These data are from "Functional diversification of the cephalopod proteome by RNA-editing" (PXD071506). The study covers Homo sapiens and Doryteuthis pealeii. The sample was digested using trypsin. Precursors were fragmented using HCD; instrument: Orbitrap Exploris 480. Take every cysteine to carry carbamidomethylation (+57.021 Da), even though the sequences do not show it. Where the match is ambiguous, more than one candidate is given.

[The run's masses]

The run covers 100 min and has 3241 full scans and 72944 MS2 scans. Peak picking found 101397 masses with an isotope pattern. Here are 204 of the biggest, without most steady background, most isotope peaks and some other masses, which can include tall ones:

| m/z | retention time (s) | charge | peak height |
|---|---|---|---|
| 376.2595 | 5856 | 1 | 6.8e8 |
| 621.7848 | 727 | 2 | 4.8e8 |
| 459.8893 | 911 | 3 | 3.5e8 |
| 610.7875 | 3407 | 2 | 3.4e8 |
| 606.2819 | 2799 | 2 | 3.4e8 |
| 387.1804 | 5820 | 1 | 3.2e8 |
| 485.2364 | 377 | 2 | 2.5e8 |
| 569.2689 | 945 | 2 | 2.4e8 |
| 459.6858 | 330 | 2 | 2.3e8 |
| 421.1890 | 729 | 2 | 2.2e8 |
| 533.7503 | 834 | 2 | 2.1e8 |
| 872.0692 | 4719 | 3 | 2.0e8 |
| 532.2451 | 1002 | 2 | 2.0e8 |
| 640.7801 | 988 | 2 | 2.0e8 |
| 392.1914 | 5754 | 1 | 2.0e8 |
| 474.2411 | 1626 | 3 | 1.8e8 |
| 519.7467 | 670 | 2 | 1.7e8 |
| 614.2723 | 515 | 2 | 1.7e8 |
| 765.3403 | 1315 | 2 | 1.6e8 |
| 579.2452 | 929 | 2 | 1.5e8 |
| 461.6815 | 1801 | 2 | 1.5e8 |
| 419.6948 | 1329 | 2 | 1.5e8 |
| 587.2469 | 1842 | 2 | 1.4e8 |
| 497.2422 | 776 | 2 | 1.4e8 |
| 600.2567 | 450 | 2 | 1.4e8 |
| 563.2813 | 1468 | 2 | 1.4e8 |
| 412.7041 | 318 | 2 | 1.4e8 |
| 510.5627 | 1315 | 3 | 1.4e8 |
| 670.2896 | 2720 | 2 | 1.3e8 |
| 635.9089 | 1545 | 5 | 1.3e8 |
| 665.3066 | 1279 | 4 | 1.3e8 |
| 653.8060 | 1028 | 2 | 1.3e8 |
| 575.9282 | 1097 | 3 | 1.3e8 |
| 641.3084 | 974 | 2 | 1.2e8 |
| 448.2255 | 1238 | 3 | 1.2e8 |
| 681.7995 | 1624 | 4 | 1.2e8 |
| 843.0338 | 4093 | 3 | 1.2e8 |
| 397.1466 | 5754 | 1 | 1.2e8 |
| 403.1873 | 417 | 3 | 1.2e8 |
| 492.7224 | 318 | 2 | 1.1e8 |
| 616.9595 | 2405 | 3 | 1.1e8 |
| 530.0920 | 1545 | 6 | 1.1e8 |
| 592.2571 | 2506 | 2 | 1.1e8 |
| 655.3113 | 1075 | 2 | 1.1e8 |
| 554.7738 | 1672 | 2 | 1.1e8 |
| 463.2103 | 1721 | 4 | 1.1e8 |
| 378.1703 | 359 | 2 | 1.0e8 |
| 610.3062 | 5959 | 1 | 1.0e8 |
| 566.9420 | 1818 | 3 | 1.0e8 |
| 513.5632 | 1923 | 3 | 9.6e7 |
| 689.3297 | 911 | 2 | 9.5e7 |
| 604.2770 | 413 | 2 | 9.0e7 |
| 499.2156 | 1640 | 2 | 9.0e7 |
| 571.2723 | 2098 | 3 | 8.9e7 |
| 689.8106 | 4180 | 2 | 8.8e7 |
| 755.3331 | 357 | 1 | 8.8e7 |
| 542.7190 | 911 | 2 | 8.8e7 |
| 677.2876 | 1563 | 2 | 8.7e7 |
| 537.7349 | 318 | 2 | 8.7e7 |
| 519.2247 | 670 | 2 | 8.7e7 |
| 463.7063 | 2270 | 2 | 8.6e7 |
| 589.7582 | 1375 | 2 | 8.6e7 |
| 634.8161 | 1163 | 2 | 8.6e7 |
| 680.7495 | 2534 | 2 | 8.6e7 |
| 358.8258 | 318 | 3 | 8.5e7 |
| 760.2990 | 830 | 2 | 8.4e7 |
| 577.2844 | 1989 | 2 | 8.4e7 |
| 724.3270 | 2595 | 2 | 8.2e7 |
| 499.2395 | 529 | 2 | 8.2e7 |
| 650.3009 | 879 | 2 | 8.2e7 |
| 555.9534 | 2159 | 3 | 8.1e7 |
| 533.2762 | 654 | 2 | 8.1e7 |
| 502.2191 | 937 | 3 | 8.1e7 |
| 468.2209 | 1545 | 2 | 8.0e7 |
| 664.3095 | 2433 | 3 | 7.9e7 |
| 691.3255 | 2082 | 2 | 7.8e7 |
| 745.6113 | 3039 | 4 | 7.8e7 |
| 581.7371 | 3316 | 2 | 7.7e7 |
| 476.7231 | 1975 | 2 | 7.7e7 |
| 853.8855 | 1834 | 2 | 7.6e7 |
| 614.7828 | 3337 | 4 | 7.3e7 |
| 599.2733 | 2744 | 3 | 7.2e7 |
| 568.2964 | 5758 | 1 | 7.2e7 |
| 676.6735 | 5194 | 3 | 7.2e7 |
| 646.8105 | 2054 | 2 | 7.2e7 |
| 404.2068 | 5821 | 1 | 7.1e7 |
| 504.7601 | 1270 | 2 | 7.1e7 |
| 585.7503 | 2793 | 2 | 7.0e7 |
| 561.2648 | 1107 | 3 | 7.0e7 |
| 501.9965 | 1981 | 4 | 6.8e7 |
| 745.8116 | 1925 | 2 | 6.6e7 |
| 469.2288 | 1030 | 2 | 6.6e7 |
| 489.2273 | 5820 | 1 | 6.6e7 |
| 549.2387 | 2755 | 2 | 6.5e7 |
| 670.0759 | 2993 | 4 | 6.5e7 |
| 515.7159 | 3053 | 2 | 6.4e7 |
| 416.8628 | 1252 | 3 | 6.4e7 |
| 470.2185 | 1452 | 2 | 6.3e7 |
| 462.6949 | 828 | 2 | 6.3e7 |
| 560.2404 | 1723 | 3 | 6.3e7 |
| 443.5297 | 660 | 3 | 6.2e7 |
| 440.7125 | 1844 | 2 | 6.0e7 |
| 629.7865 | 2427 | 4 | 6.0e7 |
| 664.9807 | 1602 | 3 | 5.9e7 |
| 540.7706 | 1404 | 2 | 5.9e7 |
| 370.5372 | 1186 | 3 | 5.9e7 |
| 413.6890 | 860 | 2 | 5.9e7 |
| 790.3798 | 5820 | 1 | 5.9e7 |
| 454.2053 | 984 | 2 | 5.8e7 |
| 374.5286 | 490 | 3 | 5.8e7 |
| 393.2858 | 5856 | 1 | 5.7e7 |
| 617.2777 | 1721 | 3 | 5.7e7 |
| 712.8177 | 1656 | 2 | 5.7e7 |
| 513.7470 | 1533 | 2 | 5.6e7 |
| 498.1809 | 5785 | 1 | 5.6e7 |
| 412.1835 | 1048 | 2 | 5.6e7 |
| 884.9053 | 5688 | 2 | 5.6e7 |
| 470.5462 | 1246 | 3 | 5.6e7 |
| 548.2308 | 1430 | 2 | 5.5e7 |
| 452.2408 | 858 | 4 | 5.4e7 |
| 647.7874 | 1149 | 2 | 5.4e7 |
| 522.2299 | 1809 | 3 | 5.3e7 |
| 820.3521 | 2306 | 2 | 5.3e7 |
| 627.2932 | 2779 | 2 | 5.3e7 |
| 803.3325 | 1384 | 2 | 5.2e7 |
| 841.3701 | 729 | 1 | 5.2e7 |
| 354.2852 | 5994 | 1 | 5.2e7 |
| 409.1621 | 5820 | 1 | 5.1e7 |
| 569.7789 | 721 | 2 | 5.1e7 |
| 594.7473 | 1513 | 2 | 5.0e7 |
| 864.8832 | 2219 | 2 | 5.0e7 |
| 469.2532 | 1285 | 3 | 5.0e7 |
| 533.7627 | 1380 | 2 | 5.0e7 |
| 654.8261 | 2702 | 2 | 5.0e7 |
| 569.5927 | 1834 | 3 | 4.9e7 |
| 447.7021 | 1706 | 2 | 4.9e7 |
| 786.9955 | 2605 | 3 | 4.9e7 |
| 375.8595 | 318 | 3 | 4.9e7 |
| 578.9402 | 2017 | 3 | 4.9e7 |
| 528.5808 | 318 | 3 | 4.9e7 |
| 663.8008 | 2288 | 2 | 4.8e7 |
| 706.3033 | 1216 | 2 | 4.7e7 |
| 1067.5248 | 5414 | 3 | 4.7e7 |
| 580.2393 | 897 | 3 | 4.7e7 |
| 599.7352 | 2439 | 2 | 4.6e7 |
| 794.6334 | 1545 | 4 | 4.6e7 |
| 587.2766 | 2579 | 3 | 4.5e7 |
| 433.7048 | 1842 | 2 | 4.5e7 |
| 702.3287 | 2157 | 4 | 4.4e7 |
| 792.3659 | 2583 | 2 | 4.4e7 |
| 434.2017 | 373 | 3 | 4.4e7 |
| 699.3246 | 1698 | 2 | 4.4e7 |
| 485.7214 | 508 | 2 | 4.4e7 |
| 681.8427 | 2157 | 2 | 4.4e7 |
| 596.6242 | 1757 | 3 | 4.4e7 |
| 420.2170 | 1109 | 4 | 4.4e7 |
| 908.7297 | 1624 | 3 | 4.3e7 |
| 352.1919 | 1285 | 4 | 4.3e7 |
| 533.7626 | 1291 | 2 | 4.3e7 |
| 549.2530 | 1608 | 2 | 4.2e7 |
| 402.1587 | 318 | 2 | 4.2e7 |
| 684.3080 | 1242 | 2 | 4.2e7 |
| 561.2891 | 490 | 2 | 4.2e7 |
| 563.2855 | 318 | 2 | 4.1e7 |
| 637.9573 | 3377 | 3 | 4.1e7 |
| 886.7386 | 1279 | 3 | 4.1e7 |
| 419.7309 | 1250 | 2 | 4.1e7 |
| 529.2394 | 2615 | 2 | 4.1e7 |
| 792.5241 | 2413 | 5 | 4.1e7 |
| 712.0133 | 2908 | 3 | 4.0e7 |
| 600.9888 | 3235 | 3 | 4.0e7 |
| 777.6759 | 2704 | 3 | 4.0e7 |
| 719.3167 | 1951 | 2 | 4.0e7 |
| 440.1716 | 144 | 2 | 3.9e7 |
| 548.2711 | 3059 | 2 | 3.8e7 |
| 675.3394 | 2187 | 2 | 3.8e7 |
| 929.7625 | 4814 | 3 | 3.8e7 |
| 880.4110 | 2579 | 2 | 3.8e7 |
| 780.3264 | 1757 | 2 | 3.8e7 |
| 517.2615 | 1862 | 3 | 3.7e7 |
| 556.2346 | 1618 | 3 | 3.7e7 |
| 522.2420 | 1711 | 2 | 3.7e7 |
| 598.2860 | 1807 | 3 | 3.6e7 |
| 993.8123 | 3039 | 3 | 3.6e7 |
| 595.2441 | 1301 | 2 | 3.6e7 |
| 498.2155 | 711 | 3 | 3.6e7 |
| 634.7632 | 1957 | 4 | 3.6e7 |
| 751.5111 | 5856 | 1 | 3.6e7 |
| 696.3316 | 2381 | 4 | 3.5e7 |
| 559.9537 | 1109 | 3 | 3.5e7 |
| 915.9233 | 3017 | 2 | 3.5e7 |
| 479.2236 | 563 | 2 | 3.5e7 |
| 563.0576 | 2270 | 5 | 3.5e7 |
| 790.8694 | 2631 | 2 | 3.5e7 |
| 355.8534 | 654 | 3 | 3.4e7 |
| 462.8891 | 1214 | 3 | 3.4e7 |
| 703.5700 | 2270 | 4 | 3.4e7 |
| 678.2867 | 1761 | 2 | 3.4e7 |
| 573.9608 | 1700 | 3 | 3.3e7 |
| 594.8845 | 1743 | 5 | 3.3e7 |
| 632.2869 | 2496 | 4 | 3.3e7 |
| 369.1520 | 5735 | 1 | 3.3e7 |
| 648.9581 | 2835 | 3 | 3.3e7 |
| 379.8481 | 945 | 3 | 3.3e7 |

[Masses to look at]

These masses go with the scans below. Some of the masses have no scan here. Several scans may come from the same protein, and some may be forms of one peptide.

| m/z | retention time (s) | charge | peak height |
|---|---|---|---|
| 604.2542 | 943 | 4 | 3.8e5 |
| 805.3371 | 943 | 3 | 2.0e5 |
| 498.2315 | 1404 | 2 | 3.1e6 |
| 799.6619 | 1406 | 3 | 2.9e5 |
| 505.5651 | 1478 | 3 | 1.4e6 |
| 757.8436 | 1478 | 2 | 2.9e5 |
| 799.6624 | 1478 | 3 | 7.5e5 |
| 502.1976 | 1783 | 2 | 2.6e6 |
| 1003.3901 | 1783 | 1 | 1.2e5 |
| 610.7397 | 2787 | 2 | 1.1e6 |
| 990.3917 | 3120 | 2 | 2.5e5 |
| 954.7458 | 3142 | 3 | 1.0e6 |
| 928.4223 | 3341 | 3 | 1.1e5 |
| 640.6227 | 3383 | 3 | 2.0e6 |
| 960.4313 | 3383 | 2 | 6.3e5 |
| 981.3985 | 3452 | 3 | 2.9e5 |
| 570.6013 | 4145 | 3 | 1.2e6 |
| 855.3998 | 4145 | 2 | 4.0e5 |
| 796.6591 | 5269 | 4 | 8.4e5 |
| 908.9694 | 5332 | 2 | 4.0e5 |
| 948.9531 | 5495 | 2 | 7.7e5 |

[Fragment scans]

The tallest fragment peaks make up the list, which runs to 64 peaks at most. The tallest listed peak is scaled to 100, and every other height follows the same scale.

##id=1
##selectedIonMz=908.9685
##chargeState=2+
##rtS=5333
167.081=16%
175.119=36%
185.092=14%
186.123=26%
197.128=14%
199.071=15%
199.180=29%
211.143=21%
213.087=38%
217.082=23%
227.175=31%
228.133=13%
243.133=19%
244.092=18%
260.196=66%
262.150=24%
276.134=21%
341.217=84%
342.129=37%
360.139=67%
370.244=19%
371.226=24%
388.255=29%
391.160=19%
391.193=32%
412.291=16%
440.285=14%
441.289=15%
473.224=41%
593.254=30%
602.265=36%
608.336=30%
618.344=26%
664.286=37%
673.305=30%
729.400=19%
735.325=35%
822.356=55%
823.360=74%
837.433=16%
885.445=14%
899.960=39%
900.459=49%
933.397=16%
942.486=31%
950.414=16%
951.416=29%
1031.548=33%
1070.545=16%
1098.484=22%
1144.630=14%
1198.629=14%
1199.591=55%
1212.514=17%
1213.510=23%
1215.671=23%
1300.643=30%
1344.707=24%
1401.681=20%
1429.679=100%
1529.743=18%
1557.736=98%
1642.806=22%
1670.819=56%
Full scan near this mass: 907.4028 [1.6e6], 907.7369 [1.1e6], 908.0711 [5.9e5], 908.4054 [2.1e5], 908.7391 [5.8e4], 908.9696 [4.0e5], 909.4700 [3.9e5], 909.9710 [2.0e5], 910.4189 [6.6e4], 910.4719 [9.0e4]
Annotated peaks:
y2 +LK 260.196
y3 +Q 388.255
y5 +TE 618.344
y8 +RQE 1031.548
y9 +L 1144.630
y10 +A 1215.671
y10^2 608.336
y11 +E 1344.707
y12^2 +L 729.400
y14^2 +SE 837.433
b3 +[Acetyl]-TSE 360.139
b4 +L 473.224
b5 +E 602.265
b6 +A 673.305
b8 +LR 942.486
b9 +Q 1070.545
b10 +E 1199.591
b11 +T 1300.643
b12 +E 1429.679
b13 +Q 1557.736
b14 +L 1670.819
y3-H2O 370.244
y3-NH3 371.226
b2-H2O 213.087
b3-H2O 342.129
a12 1401.681
a13 1529.743
p-H2O^2 899.960
p-NH3^2 900.459
int. SE-H2O 199.071
int. SE 217.082
int. EL 243.133
Top hit: [Acetyl]-TSELEALRQETEQLK
Certainty: firm, 99%
Protein: Guanine nucleotide-binding protein subunit beta (Q6TQF6, Doryteuthis pealeii)

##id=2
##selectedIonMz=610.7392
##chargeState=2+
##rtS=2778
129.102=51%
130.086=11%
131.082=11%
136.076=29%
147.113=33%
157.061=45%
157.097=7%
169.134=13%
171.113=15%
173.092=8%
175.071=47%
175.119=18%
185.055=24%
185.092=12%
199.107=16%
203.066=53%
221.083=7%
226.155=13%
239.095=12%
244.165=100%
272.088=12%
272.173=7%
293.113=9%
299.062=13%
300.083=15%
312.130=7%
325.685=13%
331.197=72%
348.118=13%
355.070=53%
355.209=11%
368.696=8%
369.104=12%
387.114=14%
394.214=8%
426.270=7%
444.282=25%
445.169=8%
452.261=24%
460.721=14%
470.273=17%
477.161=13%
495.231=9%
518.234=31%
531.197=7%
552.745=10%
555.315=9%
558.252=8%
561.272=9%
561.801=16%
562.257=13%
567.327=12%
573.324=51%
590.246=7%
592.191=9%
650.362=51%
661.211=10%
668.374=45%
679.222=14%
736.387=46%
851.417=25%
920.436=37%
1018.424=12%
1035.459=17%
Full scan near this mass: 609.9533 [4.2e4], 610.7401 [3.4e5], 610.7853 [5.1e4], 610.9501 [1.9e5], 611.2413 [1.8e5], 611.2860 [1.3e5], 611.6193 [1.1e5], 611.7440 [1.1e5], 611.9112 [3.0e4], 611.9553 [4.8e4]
Annotated peaks:
y1 +K 147.113
y2 +P 244.165
y3 +S 331.197
y4 +L 444.282
y5 +E 573.324
y6 +Y 736.387
y6^2 368.696
y7 +D 851.417
b2 +SD 203.066
y1-H2O 129.102
y1-NH3 130.086
y2-H2O 226.155
y4-H2O 426.270
y5-H2O 555.315
y8-H3PO4 920.436
y8-H3PO4^2 460.721
y9-H3PO4 1035.459
y9-H3PO4^2 518.234
b2-H2O 185.055
b3-H3PO4 272.088
b4-H3PO4 387.114
b6-H3PO4 679.222
a2 175.071
int. SP-CO 157.097
int. SP 185.092
int. YE 293.113
Imm-Y 136.076
Top hit: SDS[Phospho]DYELSPK
Certainty: firm, 99%
Protein: 3',5'-cyclic-AMP phosphodiesterase 4C (PDE4C, Q08493, Homo sapiens)

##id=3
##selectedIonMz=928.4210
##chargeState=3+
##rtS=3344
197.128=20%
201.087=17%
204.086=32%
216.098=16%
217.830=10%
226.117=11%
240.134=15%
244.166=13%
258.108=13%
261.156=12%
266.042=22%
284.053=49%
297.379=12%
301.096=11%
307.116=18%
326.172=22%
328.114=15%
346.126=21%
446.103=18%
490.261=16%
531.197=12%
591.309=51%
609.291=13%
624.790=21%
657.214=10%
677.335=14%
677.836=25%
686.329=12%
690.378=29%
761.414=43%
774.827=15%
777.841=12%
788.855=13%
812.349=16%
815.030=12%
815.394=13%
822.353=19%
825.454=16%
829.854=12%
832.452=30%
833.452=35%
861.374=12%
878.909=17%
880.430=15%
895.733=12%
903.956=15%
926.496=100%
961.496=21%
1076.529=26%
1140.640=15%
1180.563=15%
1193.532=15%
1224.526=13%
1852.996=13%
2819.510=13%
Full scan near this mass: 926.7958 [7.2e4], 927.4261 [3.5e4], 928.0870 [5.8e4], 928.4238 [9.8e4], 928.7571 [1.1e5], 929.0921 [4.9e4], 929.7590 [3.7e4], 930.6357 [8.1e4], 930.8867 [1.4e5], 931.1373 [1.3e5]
Annotated peaks:
y2 +NK 261.156
y5 +GTA 490.261
y6 +T 591.309
y7 +V 690.378
y8 +A 761.414
y9 +A 832.452
y10 +E 961.496
y11 +D 1076.529
y22^2 1193.532
b2 +EA 201.087
b6-H2O 609.291
int. PVE 326.172
int. SEE-H2O 328.114
int. SEE 346.126
y9 13C 833.452
Top hit: EAPVETQKAEDYSEEDEAAVTGTANK via the M+1 peak
Certainty: good, 90%
Protein: Amyloid-beta precursor-like protein (Q06BR2, Doryteuthis pealeii)

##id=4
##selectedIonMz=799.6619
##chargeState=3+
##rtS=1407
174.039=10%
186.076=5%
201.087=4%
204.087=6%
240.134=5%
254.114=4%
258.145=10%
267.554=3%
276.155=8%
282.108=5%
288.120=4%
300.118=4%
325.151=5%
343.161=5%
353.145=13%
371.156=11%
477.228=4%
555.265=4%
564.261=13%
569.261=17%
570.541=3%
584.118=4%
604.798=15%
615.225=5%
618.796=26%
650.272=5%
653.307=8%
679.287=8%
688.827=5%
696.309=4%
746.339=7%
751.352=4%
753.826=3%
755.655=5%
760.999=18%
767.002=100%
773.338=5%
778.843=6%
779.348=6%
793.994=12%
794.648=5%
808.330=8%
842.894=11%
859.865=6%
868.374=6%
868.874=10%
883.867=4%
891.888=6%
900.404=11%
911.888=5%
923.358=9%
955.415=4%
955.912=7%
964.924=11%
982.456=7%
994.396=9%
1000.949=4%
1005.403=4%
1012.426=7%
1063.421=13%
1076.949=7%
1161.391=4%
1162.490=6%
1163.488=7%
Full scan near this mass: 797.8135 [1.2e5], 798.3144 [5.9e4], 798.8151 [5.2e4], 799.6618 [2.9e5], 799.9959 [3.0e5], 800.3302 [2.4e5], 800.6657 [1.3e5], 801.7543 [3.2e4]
Annotated peaks:
y2 +EK 276.155
y4 +SN 477.228
y5 +S 564.261
y6 +D 679.287
y7 +E 808.330
y8 +D 923.358
y9 +A 994.396
y10 +S[Phospho] 1161.391
y15^2 891.888
b3 +[Gln->pyro-Glu]-QTS 300.118
b4 +A 371.156
b6 +ED 615.225
b10^2 569.261
b11^2 +V 618.796
y2-H2O 258.145
y10-H3PO4 1063.421
y11-H3PO4 1162.490
y12-H3PO4^2 650.272
y14-H3PO4^2 778.843
y15-H3PO4^2 842.894
y16-H3PO4^2 900.404
y17-H3PO4^2 964.924
y17-NH3^2 1005.403
b3-H2O 282.108
b4-H2O 353.145
b9-H2O 982.456
b12-H3PO4^2 653.307
b13-H3PO4^2 688.827
b14-H3PO4^2 746.339
b16-H3PO4^2 868.374
b17-H3PO4^2 911.888
b19-H3PO4^2 1012.426
b20-H3PO4^2 1076.949
a4 343.161
p-H3PO4^3 767.002
int. AE 201.087
int. SAE 288.120
y14-H3PO4^2 13C 779.348
b16-H3PO4^2 13C 868.874
y11-H3PO4 13C 1163.488
Top hit: [Gln->pyro-Glu]-QTSAEDKKEHVS[Phospho]ADEDSSNEK
Certainty: firm, 99%
Protein: HCN channel protein (A0A0U2UTV7, Doryteuthis pealeii)

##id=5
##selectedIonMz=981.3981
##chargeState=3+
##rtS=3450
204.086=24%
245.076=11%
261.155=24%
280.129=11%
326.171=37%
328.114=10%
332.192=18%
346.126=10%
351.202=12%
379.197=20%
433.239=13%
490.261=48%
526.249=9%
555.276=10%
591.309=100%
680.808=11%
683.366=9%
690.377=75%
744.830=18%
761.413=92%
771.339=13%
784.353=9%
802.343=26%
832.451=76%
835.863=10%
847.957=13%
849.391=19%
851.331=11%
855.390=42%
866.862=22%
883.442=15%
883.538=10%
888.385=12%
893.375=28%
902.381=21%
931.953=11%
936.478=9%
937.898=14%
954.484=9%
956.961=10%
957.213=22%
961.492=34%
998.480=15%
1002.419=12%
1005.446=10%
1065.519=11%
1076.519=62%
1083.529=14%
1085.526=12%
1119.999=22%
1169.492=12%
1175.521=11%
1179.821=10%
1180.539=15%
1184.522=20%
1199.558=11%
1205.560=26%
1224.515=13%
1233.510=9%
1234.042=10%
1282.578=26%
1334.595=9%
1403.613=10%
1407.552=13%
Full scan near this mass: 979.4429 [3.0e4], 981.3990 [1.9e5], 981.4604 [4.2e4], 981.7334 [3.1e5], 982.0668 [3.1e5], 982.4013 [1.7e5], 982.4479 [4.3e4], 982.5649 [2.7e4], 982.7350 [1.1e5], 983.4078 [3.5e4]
Annotated peaks:
y2 +NK 261.155
y3 +A 332.192
y4 +T 433.239
y5 +G 490.261
y6 +T 591.309
y7 +V 690.377
y8 +A 761.413
y9 +A 832.451
y10 +E 961.492
y11 +D 1076.519
y12 +E 1205.560
y13 +E 1334.595
b5 526.249
b8 +TQK 883.442
b9 +A 954.484
b10 +E 1083.529
y14-H3PO4 1403.613
y22-H3PO4^2 1224.515
b3-H2O 280.129
b4-H2O 379.197
b9-H2O 936.478
b10-H2O 1065.519
b11-H2O 1180.539
int. ED 245.076
int. PVE 326.171
int. PVETQ 555.276
int. PVETQK 683.366
Top hit: EAPVETQKAEDY[Phospho]S[Phospho]EEDEAAVTGTANK
Certainty: good, 90%
Not ruled out: EAPVET[Phospho]QKAEDYS[Phospho]EEDEAAVTGTANK, speculative, 5%
The site of the modification is ambiguous.
Protein: Amyloid-beta precursor-like protein (Q06BR2, Doryteuthis pealeii)

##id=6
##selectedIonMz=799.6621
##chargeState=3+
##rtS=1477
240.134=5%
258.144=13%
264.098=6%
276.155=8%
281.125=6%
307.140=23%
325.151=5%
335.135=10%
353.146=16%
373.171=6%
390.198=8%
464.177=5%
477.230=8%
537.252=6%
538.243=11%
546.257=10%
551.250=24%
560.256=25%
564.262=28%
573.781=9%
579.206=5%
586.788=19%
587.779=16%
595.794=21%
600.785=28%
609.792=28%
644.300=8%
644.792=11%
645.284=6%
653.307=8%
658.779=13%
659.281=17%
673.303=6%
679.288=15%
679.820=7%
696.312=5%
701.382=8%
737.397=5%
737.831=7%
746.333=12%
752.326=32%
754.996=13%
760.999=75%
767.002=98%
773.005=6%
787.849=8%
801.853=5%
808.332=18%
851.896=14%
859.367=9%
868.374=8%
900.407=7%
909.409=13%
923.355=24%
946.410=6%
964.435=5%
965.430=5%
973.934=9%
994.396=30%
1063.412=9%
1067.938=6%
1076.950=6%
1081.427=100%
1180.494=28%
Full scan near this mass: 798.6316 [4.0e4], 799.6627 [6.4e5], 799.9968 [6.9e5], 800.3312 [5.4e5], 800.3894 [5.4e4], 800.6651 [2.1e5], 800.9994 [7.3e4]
Same precursor as scan 4. A modification may sit on another residue here, which would move the fragments between the two sites. Shared peaks include scan 4's y2, y4, y5, y6, y7, y8 and y9.
Annotated peaks:
y2 +EK 276.155
y3 +N 390.198
y4 +S 477.230
y5 +S 564.262
y6 +D 679.288
y7 +E 808.332
y8 +D 923.355
y9 +A 994.396
y10 +S 1081.427
y11 +V 1180.494
y12^2 +H 659.281
y14^2 +KE 787.849
y15^2 +K 851.896
y16^2 +D 909.409
y17^2 +E 973.934
y18^3 +A 673.303
b11^2 658.779
y2-H2O 258.144
y3-NH3 373.171
y16-H2O^2 900.407
b4-H3PO4 353.146
b10-H3PO4^2 560.256
b11-H3PO4^2 609.792
b12-H3PO4^2 653.307
b14-H3PO4^2 746.333
b16-H3PO4^2 868.374
b20-H3PO4^2 1076.950
p-H3PO4^3 767.002
Top hit: [Gln->pyro-Glu]-QTS[Phospho]AEDKKEHVSADEDSSNEK
Certainty: tentative, 55%
Not ruled out: [Gln->pyro-Glu]-QT[Phospho]SAEDKKEHVSADEDSSNEK, tentative, 40%
The site of the modification is ambiguous.
Protein: HCN channel protein (A0A0U2UTV7, Doryteuthis pealeii)

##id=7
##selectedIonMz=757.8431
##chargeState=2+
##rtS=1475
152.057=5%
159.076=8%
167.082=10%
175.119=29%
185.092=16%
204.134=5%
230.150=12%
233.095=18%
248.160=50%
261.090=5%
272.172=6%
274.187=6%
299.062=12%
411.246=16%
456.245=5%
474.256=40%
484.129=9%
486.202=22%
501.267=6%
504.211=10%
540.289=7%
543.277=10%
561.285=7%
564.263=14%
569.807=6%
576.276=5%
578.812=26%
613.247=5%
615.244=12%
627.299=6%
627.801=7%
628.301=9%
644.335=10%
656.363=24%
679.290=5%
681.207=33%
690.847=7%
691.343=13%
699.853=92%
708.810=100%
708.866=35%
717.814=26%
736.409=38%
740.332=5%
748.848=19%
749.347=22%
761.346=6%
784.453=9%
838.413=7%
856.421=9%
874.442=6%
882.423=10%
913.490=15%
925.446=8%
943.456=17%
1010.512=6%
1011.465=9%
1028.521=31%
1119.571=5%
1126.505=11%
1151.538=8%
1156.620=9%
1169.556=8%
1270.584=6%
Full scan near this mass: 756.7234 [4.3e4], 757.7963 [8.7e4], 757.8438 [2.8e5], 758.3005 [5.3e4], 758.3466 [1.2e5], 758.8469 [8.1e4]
Annotated peaks:
y2 +TK 248.160
y4 +PE 474.256
y7 +KLS[Phospho] 882.423
y8 +E 1011.465
y9 +D 1126.505
y10^2 +K 627.801
b2 +EM 261.090
b4 +KD 504.211
b6 +EK 761.346
b7 +L 874.442
y2-H2O 230.150
y4-H2O 456.245
y5-H3PO4 543.277
y6-H3PO4 656.363
y7-H3PO4 784.453
y8-H3PO4 913.490
y9-H3PO4 1028.521
y10-H3PO4 1156.620
y10-H3PO4^2 578.812
y11-H3PO4^2 644.335
b4-H2O 486.202
b5-H2O 615.244
b7-H2O 856.421
b8-H3PO4 943.456
b10-H3PO4 1169.556
b11-H3PO4 1270.584
a2 233.095
p-H3PO4^2 708.866
p-H2O^2 748.848
int. KDEK 501.267
y10^2 13C 628.301
p-H2O^2 13C 749.347
Top hit: EMKDEKLS[Phospho]PETK
Certainty: firm, 99%
Protein: HCN channel protein (A0A0U2UTV7, Doryteuthis pealeii)

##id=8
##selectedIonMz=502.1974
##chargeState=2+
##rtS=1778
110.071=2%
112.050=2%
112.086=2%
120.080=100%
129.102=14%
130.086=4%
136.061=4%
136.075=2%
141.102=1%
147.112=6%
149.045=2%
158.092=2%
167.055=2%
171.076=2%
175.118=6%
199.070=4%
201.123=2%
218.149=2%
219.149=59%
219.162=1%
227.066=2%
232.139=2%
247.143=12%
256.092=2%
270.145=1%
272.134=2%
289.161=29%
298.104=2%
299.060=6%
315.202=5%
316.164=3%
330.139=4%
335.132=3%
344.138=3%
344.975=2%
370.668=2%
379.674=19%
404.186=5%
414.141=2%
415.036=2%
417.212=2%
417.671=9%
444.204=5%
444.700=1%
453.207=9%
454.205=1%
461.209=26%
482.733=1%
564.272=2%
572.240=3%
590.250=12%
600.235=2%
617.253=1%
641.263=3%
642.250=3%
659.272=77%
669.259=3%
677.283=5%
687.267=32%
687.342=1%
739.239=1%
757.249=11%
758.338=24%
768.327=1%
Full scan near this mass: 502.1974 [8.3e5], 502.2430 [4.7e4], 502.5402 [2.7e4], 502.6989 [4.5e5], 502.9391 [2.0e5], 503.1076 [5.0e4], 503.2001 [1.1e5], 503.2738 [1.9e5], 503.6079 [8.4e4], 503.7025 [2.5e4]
Annotated peaks:
y1 +R 175.118
y2 +G 232.139
y3 +G 289.161
y4 +D 404.186
y5 +G 461.209
y6 +E 590.250
y7 +S[Phospho] 757.249
b2 +FV 247.143
b3 +S[Phospho] 414.141
y1-NH3 158.092
y3-NH3 272.134
y6-H2O 572.240
y7-H3PO4 659.272
y7-H2O 739.239
y7-H3PO4^2 330.139
y8-H3PO4 758.338
y8-H3PO4^2 379.674
b3-H3PO4 316.164
b6-H3PO4 617.253
a2 219.149
p-H3PO4^2 453.207
Imm-R-NH3 112.086
Imm-F 120.080
Top hit: FVS[Phospho]EGDGGR
Certainty: firm, 99%
Protein: Programmed cell death protein 4 (PDCD4, Q53EL6, Homo sapiens)

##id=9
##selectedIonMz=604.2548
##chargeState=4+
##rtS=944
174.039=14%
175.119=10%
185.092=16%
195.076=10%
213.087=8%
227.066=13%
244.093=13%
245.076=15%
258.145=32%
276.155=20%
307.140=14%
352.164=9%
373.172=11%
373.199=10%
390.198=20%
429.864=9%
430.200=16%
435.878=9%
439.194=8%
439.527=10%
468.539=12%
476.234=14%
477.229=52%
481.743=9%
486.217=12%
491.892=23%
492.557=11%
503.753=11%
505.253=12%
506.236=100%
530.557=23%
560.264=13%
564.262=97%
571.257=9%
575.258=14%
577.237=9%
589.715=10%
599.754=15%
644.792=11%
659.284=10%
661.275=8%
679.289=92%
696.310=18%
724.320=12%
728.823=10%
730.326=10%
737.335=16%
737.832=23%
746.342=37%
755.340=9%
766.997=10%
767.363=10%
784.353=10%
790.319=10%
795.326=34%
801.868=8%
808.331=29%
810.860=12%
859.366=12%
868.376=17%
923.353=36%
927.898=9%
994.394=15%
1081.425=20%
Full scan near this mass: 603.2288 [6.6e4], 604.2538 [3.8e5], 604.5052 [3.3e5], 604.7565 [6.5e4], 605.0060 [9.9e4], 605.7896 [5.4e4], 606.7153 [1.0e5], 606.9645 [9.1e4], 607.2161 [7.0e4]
Compared with scan 4, the neutral mass is about 17.03 Da heavier. The peaks in common include that scan's y2, y4, y5, y6, y7, y8 and y9.
Annotated peaks:
y2 +EK 276.155
y3 +N 390.198
y4 +S 477.229
y5 +S 564.262
y6 +D 679.289
y7 +E 808.331
y8 +D 923.353
y9 +A 994.394
y10 +S 1081.425
y12^2 +HV 659.284
y2-H2O 258.145
y3-NH3 373.172
y6-H2O 661.275
y7-H2O 790.319
b2-NH3 213.087
b14-NH3^2 795.326
p-H2O^4 599.754
int. ED-H2O 227.066
int. NE 244.093
int. ED 245.076
Top hit: QTS[Phospho]AEDKKEHVSADEDSSNEK
Certainty: good, 90%
Not ruled out: QT[Phospho]SAEDKKEHVSADEDSSNEK, speculative, 10%
The site of the modification is ambiguous.
Protein: HCN channel protein (A0A0U2UTV7, Doryteuthis pealeii)

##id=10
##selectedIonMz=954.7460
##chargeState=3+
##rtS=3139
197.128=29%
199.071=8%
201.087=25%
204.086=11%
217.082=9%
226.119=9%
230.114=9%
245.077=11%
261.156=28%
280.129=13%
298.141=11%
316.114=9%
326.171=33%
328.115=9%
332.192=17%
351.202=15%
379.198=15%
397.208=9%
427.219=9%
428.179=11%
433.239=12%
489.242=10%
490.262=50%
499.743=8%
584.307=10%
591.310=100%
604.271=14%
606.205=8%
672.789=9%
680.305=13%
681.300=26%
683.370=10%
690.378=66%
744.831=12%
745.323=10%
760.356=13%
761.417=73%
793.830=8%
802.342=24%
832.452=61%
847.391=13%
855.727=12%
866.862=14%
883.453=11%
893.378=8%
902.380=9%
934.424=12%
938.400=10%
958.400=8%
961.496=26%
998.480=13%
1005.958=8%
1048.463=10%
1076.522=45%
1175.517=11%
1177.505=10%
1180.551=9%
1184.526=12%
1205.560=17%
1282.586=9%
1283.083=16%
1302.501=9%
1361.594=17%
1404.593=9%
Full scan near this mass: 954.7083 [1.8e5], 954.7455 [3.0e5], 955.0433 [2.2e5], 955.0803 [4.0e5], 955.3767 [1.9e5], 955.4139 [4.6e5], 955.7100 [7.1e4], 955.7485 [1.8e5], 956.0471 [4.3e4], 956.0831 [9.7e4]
Against scan 5, this peptide measures about 79.96 Da lighter. Recurring here: scan 5's y5, y6, y7, y8, y9, y10, y11 and y12.
Annotated peaks:
y2 +NK 261.156
y3 +A 332.192
y4 +T 433.239
y5 +G 490.262
y6 +T 591.310
y7 +V 690.378
y8 +A 761.417
y9 +A 832.452
y10 +E 961.496
y11 +D 1076.522
y12 +E 1205.560
b2 +EA 201.087
b3 +P 298.141
b4 +V 397.208
b8 883.453
y22-H3PO4^2 1184.526
y24-H3PO4^2 1282.586
b3-H2O 280.129
b4-H2O 379.198
b11-H2O 1180.551
b16-H3PO4^2 902.380
int. PV 197.128
int. ED-CO 217.082
int. TQ 230.114
int. ED 245.077
int. AED 316.114
int. PVE 326.171
int. PVET 427.219
int. PVETQK 683.370
y24-H3PO4^2 13C 1283.083
Top hit: EAPVETQKAEDYS[Phospho]EEDEAAVTGTANK
Certainty: good, 85%
Not ruled out: EAPVET[Phospho]QKAEDYSEEDEAAVTGTANK, speculative, 10%
The site of the modification is ambiguous.
Protein: Amyloid-beta precursor-like protein (Q06BR2, Doryteuthis pealeii)

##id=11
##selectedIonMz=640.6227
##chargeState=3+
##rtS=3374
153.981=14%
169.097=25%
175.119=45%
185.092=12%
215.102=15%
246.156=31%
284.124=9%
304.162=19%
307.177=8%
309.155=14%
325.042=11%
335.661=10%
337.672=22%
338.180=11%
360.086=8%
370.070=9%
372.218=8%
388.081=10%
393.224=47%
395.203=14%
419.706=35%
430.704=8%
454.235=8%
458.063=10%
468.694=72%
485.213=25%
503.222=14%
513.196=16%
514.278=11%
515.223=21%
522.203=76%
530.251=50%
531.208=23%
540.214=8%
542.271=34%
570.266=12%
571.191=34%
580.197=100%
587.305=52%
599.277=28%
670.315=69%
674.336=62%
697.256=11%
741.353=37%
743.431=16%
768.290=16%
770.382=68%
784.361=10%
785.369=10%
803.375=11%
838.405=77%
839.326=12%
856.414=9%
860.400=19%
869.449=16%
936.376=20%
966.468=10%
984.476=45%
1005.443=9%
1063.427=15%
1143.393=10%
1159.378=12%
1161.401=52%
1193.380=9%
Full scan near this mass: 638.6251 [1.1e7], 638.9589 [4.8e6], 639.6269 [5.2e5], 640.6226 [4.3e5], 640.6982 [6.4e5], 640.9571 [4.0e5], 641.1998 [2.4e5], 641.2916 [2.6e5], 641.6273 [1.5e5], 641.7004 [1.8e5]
Annotated peaks:
y1 +R 175.119
y2 +E 304.162
y4 +PE 530.251
y5 +S[Phospho] 697.256
y6 +A 768.290
y7 +A 839.326
y8 +P 936.376
y8^2 468.694
b3 +VTH 338.180
b4 +G 395.203
b5 +F 542.271
b7 +VE 770.382
b8 +V 869.449
b9 +D 984.476
y5-H3PO4 599.277
y6-H3PO4 670.315
y6-H3PO4^2 335.661
y7-H3PO4 741.353
y8-H3PO4 838.405
y8-H3PO4^2 419.706
b9-H2O 966.468
a5 514.278
int. PA 169.097
int. VD 215.102
int. DPA 284.124
Top hit: VTHGFVEVDPAAS[Phospho]PEER
Certainty: firm, 99%
Protein: Amyloid-beta precursor-like protein (Q06BR2, Doryteuthis pealeii)

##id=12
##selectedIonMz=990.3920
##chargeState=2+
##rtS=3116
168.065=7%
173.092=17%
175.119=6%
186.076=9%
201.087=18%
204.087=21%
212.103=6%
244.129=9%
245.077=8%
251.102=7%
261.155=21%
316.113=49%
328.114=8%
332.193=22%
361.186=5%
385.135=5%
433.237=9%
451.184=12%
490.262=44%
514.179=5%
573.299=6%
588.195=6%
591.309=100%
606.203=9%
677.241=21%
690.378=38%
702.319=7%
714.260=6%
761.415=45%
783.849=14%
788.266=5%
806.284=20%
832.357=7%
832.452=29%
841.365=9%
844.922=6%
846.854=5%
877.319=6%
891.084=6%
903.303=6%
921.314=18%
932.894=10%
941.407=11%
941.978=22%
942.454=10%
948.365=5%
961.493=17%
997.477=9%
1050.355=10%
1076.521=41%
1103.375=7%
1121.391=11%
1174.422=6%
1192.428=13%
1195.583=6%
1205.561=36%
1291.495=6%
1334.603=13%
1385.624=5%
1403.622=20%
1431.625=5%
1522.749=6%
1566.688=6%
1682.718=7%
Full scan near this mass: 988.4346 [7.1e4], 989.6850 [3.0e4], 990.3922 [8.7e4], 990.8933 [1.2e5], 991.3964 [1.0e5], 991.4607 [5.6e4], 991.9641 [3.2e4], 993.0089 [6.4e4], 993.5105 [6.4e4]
Compared with scan 10, the neutral mass is about 882.45 Da lighter. Shared peaks include that scan's y5, y6, y7, y8, y9, y10, y11 and y12.
Annotated peaks:
y2 +NK 261.155
y3 +A 332.193
y4 +T 433.237
y5 +G 490.262
y6 +T 591.309
y7 +V 690.378
y8 +A 761.415
y9 +A 832.452
y10 +E 961.493
y11 +D 1076.521
y12 +E 1205.561
y13 +E 1334.603
b2 +AE 201.087
b3 +D 316.113
y2-NH3 244.129
y6-H2O 573.299
y14-H3PO4 1403.622
y14-H3PO4^2 702.319
y15-H3PO4 1566.688
y15-H3PO4^2 783.849
y16-H3PO4^2 841.365
b6-H3PO4 677.241
b7-H3PO4 806.284
b8-H3PO4 921.314
b9-H3PO4 1050.355
b10-H3PO4 1121.391
b11-H3PO4 1192.428
b12-H3PO4 1291.495
a2 173.092
p-H3PO4^2 941.407
int. ED 245.077
Top hit: AEDYS[Phospho]EEDEAAVTGTANK
Certainty: firm, 99%
Protein: Amyloid-beta precursor-like protein (Q06BR2, Doryteuthis pealeii)

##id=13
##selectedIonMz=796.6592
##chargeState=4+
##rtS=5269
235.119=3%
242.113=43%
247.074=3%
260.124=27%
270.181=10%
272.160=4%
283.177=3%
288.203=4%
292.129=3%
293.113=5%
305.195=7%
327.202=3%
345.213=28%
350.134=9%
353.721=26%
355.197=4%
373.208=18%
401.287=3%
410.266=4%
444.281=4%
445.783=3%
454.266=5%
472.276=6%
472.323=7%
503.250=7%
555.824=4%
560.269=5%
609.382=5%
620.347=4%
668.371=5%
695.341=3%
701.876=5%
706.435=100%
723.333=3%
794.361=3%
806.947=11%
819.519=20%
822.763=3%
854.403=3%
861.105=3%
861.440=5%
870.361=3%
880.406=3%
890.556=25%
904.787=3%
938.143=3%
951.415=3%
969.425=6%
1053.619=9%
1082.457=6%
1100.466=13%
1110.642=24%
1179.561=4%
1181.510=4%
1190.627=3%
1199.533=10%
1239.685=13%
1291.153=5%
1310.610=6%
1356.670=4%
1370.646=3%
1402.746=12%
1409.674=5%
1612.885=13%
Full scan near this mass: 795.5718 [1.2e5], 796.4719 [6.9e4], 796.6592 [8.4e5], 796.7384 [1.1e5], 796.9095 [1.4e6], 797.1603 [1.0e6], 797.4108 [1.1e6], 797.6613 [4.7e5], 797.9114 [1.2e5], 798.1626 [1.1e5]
Annotated peaks:
y2 +LR 288.203
y3 +I 401.287
y4 +A 472.323
y5 +H 609.382
y5^2 305.195
y6 +P 706.435
y6^2 353.721
y7 +L 819.519
y7^2 410.266
y8 +A 890.556
y8^2 445.783
y9 +Y 1053.619
y10 +G 1110.642
y10^2 555.824
y11 +E 1239.685
y11^2 620.347
y12 +Y 1402.746
y12^2 701.876
y14 +PI 1612.885
y14^2 806.947
y23^3 822.763
y24^2 +D 1291.153
y24^3 861.105
b3 +TTG 260.124
b4 +I 373.208
b5 +V 472.276
b3-H2O 242.113
b4-H2O 355.197
b5-H2O 454.266
a4 345.213
a5 444.281
int. PH 235.119
int. MD 247.074
int. GIV 270.181
int. TGI 272.160
int. GYA 292.129
int. YE 293.113
int. YEG 350.134
int. PIYE 503.250
int. PIYEG 560.269
int. PIYEGY 723.333
y24^3 13C 861.440
Top hit: TTGIVMDSGDGVTHTVPIYEGYALPHAILR
Certainty: firm, 99%
Protein: Actin, cytoplasmic 2 (ACTG1, P63261, Homo sapiens) (or a close relative)

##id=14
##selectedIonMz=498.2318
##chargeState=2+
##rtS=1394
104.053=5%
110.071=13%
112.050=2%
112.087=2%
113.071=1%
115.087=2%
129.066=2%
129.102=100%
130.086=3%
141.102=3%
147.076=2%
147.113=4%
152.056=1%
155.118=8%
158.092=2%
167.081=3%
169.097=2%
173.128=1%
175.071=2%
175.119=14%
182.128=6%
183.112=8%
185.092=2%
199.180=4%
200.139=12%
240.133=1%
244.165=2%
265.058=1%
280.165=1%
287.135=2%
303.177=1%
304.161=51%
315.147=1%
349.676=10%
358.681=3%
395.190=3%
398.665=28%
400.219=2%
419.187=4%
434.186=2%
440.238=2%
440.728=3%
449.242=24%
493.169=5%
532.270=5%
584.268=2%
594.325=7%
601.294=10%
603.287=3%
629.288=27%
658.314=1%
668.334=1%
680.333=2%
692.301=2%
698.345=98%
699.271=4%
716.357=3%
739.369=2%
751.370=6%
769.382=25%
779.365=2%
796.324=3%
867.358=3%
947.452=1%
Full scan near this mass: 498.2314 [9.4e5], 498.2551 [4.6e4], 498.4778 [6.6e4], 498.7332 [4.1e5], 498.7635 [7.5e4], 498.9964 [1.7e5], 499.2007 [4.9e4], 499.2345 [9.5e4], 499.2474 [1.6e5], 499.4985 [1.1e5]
Annotated peaks:
y1 +R 175.119
y2 +E 304.161
y3 +D 419.187
y4 +L 532.270
y5 +S[Phospho] 699.271
y6 +P 796.324
y6^2 398.665
y7 +A 867.358
y7^2 434.186
b2 +KA 200.139
b6 692.301
y1-NH3 158.092
y2-NH3 287.135
y5-H3PO4 601.294
y6-H3PO4 698.345
y6-H3PO4^2 349.676
y7-H3PO4 769.382
b2-H2O 182.128
b2-NH3 183.112
b3-NH3 280.165
b6-H3PO4 594.325
p-H3PO4^2 449.242
int. AP-CO 141.102
int. AP 169.097
int. PS[Phospho] 265.058
int. PS[Phospho]LD 493.169
Imm-R-NH3 112.087
Top hit: KAPS[Phospho]LDER
Certainty: firm, 99%
Protein: HCN channel protein (A0A0U2UTV7, Doryteuthis pealeii)

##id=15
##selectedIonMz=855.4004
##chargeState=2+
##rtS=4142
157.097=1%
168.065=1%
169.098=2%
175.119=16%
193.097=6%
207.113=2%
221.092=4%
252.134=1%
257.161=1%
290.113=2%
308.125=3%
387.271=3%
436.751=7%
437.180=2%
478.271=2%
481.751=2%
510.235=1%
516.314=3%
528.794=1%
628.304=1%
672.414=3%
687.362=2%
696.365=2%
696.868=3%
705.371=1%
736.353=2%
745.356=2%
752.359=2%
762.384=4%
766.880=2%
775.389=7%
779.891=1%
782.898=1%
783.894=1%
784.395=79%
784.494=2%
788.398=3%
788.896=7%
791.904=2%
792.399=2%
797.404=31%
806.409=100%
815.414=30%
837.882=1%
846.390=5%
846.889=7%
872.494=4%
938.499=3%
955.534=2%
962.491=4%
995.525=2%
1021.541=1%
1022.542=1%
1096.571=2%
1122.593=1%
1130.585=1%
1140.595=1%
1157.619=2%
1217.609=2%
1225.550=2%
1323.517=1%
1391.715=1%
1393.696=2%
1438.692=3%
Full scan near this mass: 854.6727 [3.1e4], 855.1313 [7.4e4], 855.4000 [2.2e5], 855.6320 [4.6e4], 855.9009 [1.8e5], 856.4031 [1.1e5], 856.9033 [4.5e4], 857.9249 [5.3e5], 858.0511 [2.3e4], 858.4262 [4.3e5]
Annotated peaks:
y1 +R 175.119
y3 +IV 387.271
y4 +E 516.314
y5 +R 672.414
y7 +AE 872.494
y7^2 436.751
y10^2 +TTT[Phospho] 628.304
y12^2 +SF 745.356
b2 +GY 221.092
b3 +S 308.125
b11 1323.517
y2-NH3 257.161
y8-H3PO4 955.534
y8-H3PO4^2 478.271
y9-H3PO4^2 528.794
y10-H3PO4 1157.619
y12-H3PO4 1391.715
y12-H3PO4^2 696.365
y12-H2O^2 736.353
b3-H2O 290.113
b4-H2O 437.180
b11-H3PO4 1225.550
a2 193.097
p-H3PO4^2 806.409
p-H2O^2 846.390
p-NH3^2 846.889
Top hit: GYSFTTT[Phospho]AEREIVR
Certainty: good, 95%
Protein: Actin, cytoplasmic 2 (ACTG1, P63261, Homo sapiens) (or a close relative)

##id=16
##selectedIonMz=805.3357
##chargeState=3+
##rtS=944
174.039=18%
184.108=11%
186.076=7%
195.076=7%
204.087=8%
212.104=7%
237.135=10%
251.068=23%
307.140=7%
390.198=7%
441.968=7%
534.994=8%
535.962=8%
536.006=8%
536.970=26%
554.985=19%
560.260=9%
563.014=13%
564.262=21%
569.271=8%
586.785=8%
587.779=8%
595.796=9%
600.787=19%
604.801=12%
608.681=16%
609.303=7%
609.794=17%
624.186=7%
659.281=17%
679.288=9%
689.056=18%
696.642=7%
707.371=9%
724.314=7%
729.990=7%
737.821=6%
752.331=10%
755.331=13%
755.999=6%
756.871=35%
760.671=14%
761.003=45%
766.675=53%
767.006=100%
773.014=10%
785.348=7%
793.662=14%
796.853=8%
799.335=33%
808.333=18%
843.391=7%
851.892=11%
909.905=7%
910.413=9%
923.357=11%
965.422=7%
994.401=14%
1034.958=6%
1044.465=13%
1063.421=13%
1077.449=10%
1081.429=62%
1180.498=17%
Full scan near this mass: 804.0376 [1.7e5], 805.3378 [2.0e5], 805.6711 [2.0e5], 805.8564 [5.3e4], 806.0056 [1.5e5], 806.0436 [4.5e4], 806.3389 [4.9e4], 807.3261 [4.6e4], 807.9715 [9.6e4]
The same neutral mass as scan 9, at another charge and at about the same time. Shared peaks include that scan's y3, y5, y6, y7, y8, y9, y10 and y12^2.
Annotated peaks:
y3 +NEK 390.198
y5 +SS 564.262
y6 +D 679.288
y7 +E 808.333
y8 +D 923.357
y9 +A 994.401
y10 +S 1081.429
y11 +V 1180.498
y12^2 +H 659.281
y15^2 +KKE 851.892
y10-H2O 1063.421
y15-NH3^2 843.391
y17-NH3^2 965.422
b2-H2O 212.104
b13-NH3^2 737.821
p-H2O^3 799.335
Top hit: QTS[Phospho]AEDKKEHVSADEDSSNEK
Certainty: tentative, 60%
Not ruled out: QT[Phospho]SAEDKKEHVSADEDSSNEK, tentative, 40%
The site of the modification is ambiguous.
Protein: HCN channel protein (A0A0U2UTV7, Doryteuthis pealeii)

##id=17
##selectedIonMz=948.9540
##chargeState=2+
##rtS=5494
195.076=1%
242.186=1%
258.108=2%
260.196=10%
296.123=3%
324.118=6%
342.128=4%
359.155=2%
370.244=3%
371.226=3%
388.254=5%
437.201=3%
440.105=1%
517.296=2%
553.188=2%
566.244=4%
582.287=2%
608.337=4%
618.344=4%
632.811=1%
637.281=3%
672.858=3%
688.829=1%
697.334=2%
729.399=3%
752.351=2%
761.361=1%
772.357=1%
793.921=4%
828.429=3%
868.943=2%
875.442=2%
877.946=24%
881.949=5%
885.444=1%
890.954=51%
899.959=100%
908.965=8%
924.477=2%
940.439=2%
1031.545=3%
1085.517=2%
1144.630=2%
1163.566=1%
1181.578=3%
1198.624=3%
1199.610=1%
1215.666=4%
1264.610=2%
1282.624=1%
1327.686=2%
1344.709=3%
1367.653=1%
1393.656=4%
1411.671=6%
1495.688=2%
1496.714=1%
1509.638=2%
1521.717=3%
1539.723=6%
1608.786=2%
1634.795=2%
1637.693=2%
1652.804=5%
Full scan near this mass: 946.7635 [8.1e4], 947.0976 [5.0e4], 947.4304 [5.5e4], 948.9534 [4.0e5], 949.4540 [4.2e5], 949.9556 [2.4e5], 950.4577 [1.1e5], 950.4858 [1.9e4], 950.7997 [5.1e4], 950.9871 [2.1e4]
Against scan 1, this peptide measures about 79.97 Da heavier. Shared peaks include scan 1's y3, y5, y8, y9, y10, y10^2, y11 and y12^2. Shifted by that mass: scan 1's b3 to 440.105, b4 to 553.188, b12 to 1509.638, b13 to 1637.693.
Annotated peaks:
y2 +LK 260.196
y3 +Q 388.254
y4 +E 517.296
y5 +T 618.344
y7 +QE 875.442
y8 +R 1031.545
y9 +L 1144.630
y10 +A 1215.666
y10^2 608.337
y11 +E 1344.709
y11^2 672.858
y12^2 +L 729.399
y13^2 +E 793.921
b3 +[Acetyl]-TS[Phospho]E 440.105
b4 +L 553.188
b12 1509.638
b13 +Q 1637.693
y2-H2O 242.186
y3-H2O 370.244
y3-NH3 371.226
y11-NH3 1327.686
y14-H3PO4^2 828.429
b3-H3PO4 342.128
b8-H3PO4 924.477
b10-H3PO4 1181.578
b11-H3PO4 1282.624
b12-H3PO4 1411.671
b13-H3PO4 1539.723
b14-H3PO4 1652.804
p-H3PO4^2 899.959
p-NH3^2 940.439
int. QE 258.108
int. QET 359.155
Top hit: [Acetyl]-TS[Phospho]ELEALRQETEQLK
Certainty: good, 90%
Not ruled out: [Acetyl]-T[Phospho]SELEALRQETEQLK, speculative, 5%
The site of the modification is ambiguous.
Protein: Guanine nucleotide-binding protein subunit beta (Q6TQF6, Doryteuthis pealeii)

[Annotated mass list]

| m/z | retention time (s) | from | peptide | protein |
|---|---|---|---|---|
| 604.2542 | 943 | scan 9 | QTS[Phospho]AEDKKEHVSADEDSSNEK (site uncertain) | HCN channel protein (A0A0U2UTV7) |
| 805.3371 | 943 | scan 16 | QTS[Phospho]AEDKKEHVSADEDSSNEK (site uncertain) | HCN channel protein (A0A0U2UTV7) |
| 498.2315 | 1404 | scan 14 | KAPS[Phospho]LDER | HCN channel protein (A0A0U2UTV7) |
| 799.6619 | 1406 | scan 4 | [Gln->pyro-Glu]-QTSAEDKKEHVS[Phospho]ADEDSSNEK | HCN channel protein (A0A0U2UTV7) |
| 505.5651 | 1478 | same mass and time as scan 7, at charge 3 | EMKDEKLS[Phospho]PETK | HCN channel protein (A0A0U2UTV7) |
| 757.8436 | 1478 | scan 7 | EMKDEKLS[Phospho]PETK | HCN channel protein (A0A0U2UTV7) |
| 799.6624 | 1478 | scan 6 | [Gln->pyro-Glu]-QTS[Phospho]AEDKKEHVSADEDSSNEK (site uncertain) | HCN channel protein (A0A0U2UTV7) |
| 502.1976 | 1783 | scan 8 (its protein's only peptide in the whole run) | FVS[Phospho]EGDGGR | PDCD4 (rests on one peptide) |
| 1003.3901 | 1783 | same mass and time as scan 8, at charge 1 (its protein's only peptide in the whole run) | FVS[Phospho]EGDGGR | PDCD4 (rests on one peptide) |
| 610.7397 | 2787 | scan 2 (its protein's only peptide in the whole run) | SDS[Phospho]DYELSPK | PDE4C (rests on one peptide) |
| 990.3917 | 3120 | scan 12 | AEDYS[Phospho]EEDEAAVTGTANK | Amyloid-beta precursor-like protein (Q06BR2) |
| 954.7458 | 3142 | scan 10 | EAPVETQKAEDYS[Phospho]EEDEAAVTGTANK (site uncertain) | Amyloid-beta precursor-like protein (Q06BR2) |
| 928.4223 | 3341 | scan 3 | EAPVETQKAEDYSEEDEAAVTGTANK via the M+1 peak | Amyloid-beta precursor-like protein (Q06BR2) |
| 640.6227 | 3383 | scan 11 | VTHGFVEVDPAAS[Phospho]PEER | Amyloid-beta precursor-like protein (Q06BR2) |
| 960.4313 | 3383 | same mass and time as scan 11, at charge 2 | VTHGFVEVDPAAS[Phospho]PEER | Amyloid-beta precursor-like protein (Q06BR2) |
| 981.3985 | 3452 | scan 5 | EAPVETQKAEDY[Phospho]S[Phospho]EEDEAAVTGTANK (site uncertain) | Amyloid-beta precursor-like protein (Q06BR2) |
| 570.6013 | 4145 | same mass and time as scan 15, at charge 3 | GYSFTTT[Phospho]AEREIVR | ACTG1 (or a close relative) |
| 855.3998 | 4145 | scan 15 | GYSFTTT[Phospho]AEREIVR | ACTG1 (or a close relative) |
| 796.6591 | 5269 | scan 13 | TTGIVMDSGDGVTHTVPIYEGYALPHAILR | ACTG1 (or a close relative) |
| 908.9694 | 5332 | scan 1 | [Acetyl]-TSELEALRQETEQLK | Guanine nucleotide-binding protein subunit beta (Q6TQF6) |
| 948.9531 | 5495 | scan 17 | [Acetyl]-TS[Phospho]ELEALRQETEQLK (site uncertain) | Guanine nucleotide-binding protein subunit beta (Q6TQF6) |

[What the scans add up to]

- Scans 3, 5, 10, 11 and 12: 3 peptides of Amyloid-beta precursor-like protein (Q06BR2, Doryteuthis pealeii). These scans cover residues 443-468 and 573-589 of its 612 residues.
- Scans 4, 6, 7, 9, 14 and 16: 3 peptides of HCN channel protein (A0A0U2UTV7, Doryteuthis pealeii). These scans cover residues 730-741, 819-839 and 870-877 of its 958 residues.
- Scans 13 and 15: 2 peptides of Actin, cytoplasmic 2 (ACTG1, P63261, Homo sapiens). These scans cover residues 148-177 and 197-210 of its 375 residues. Each could also come from a close relative.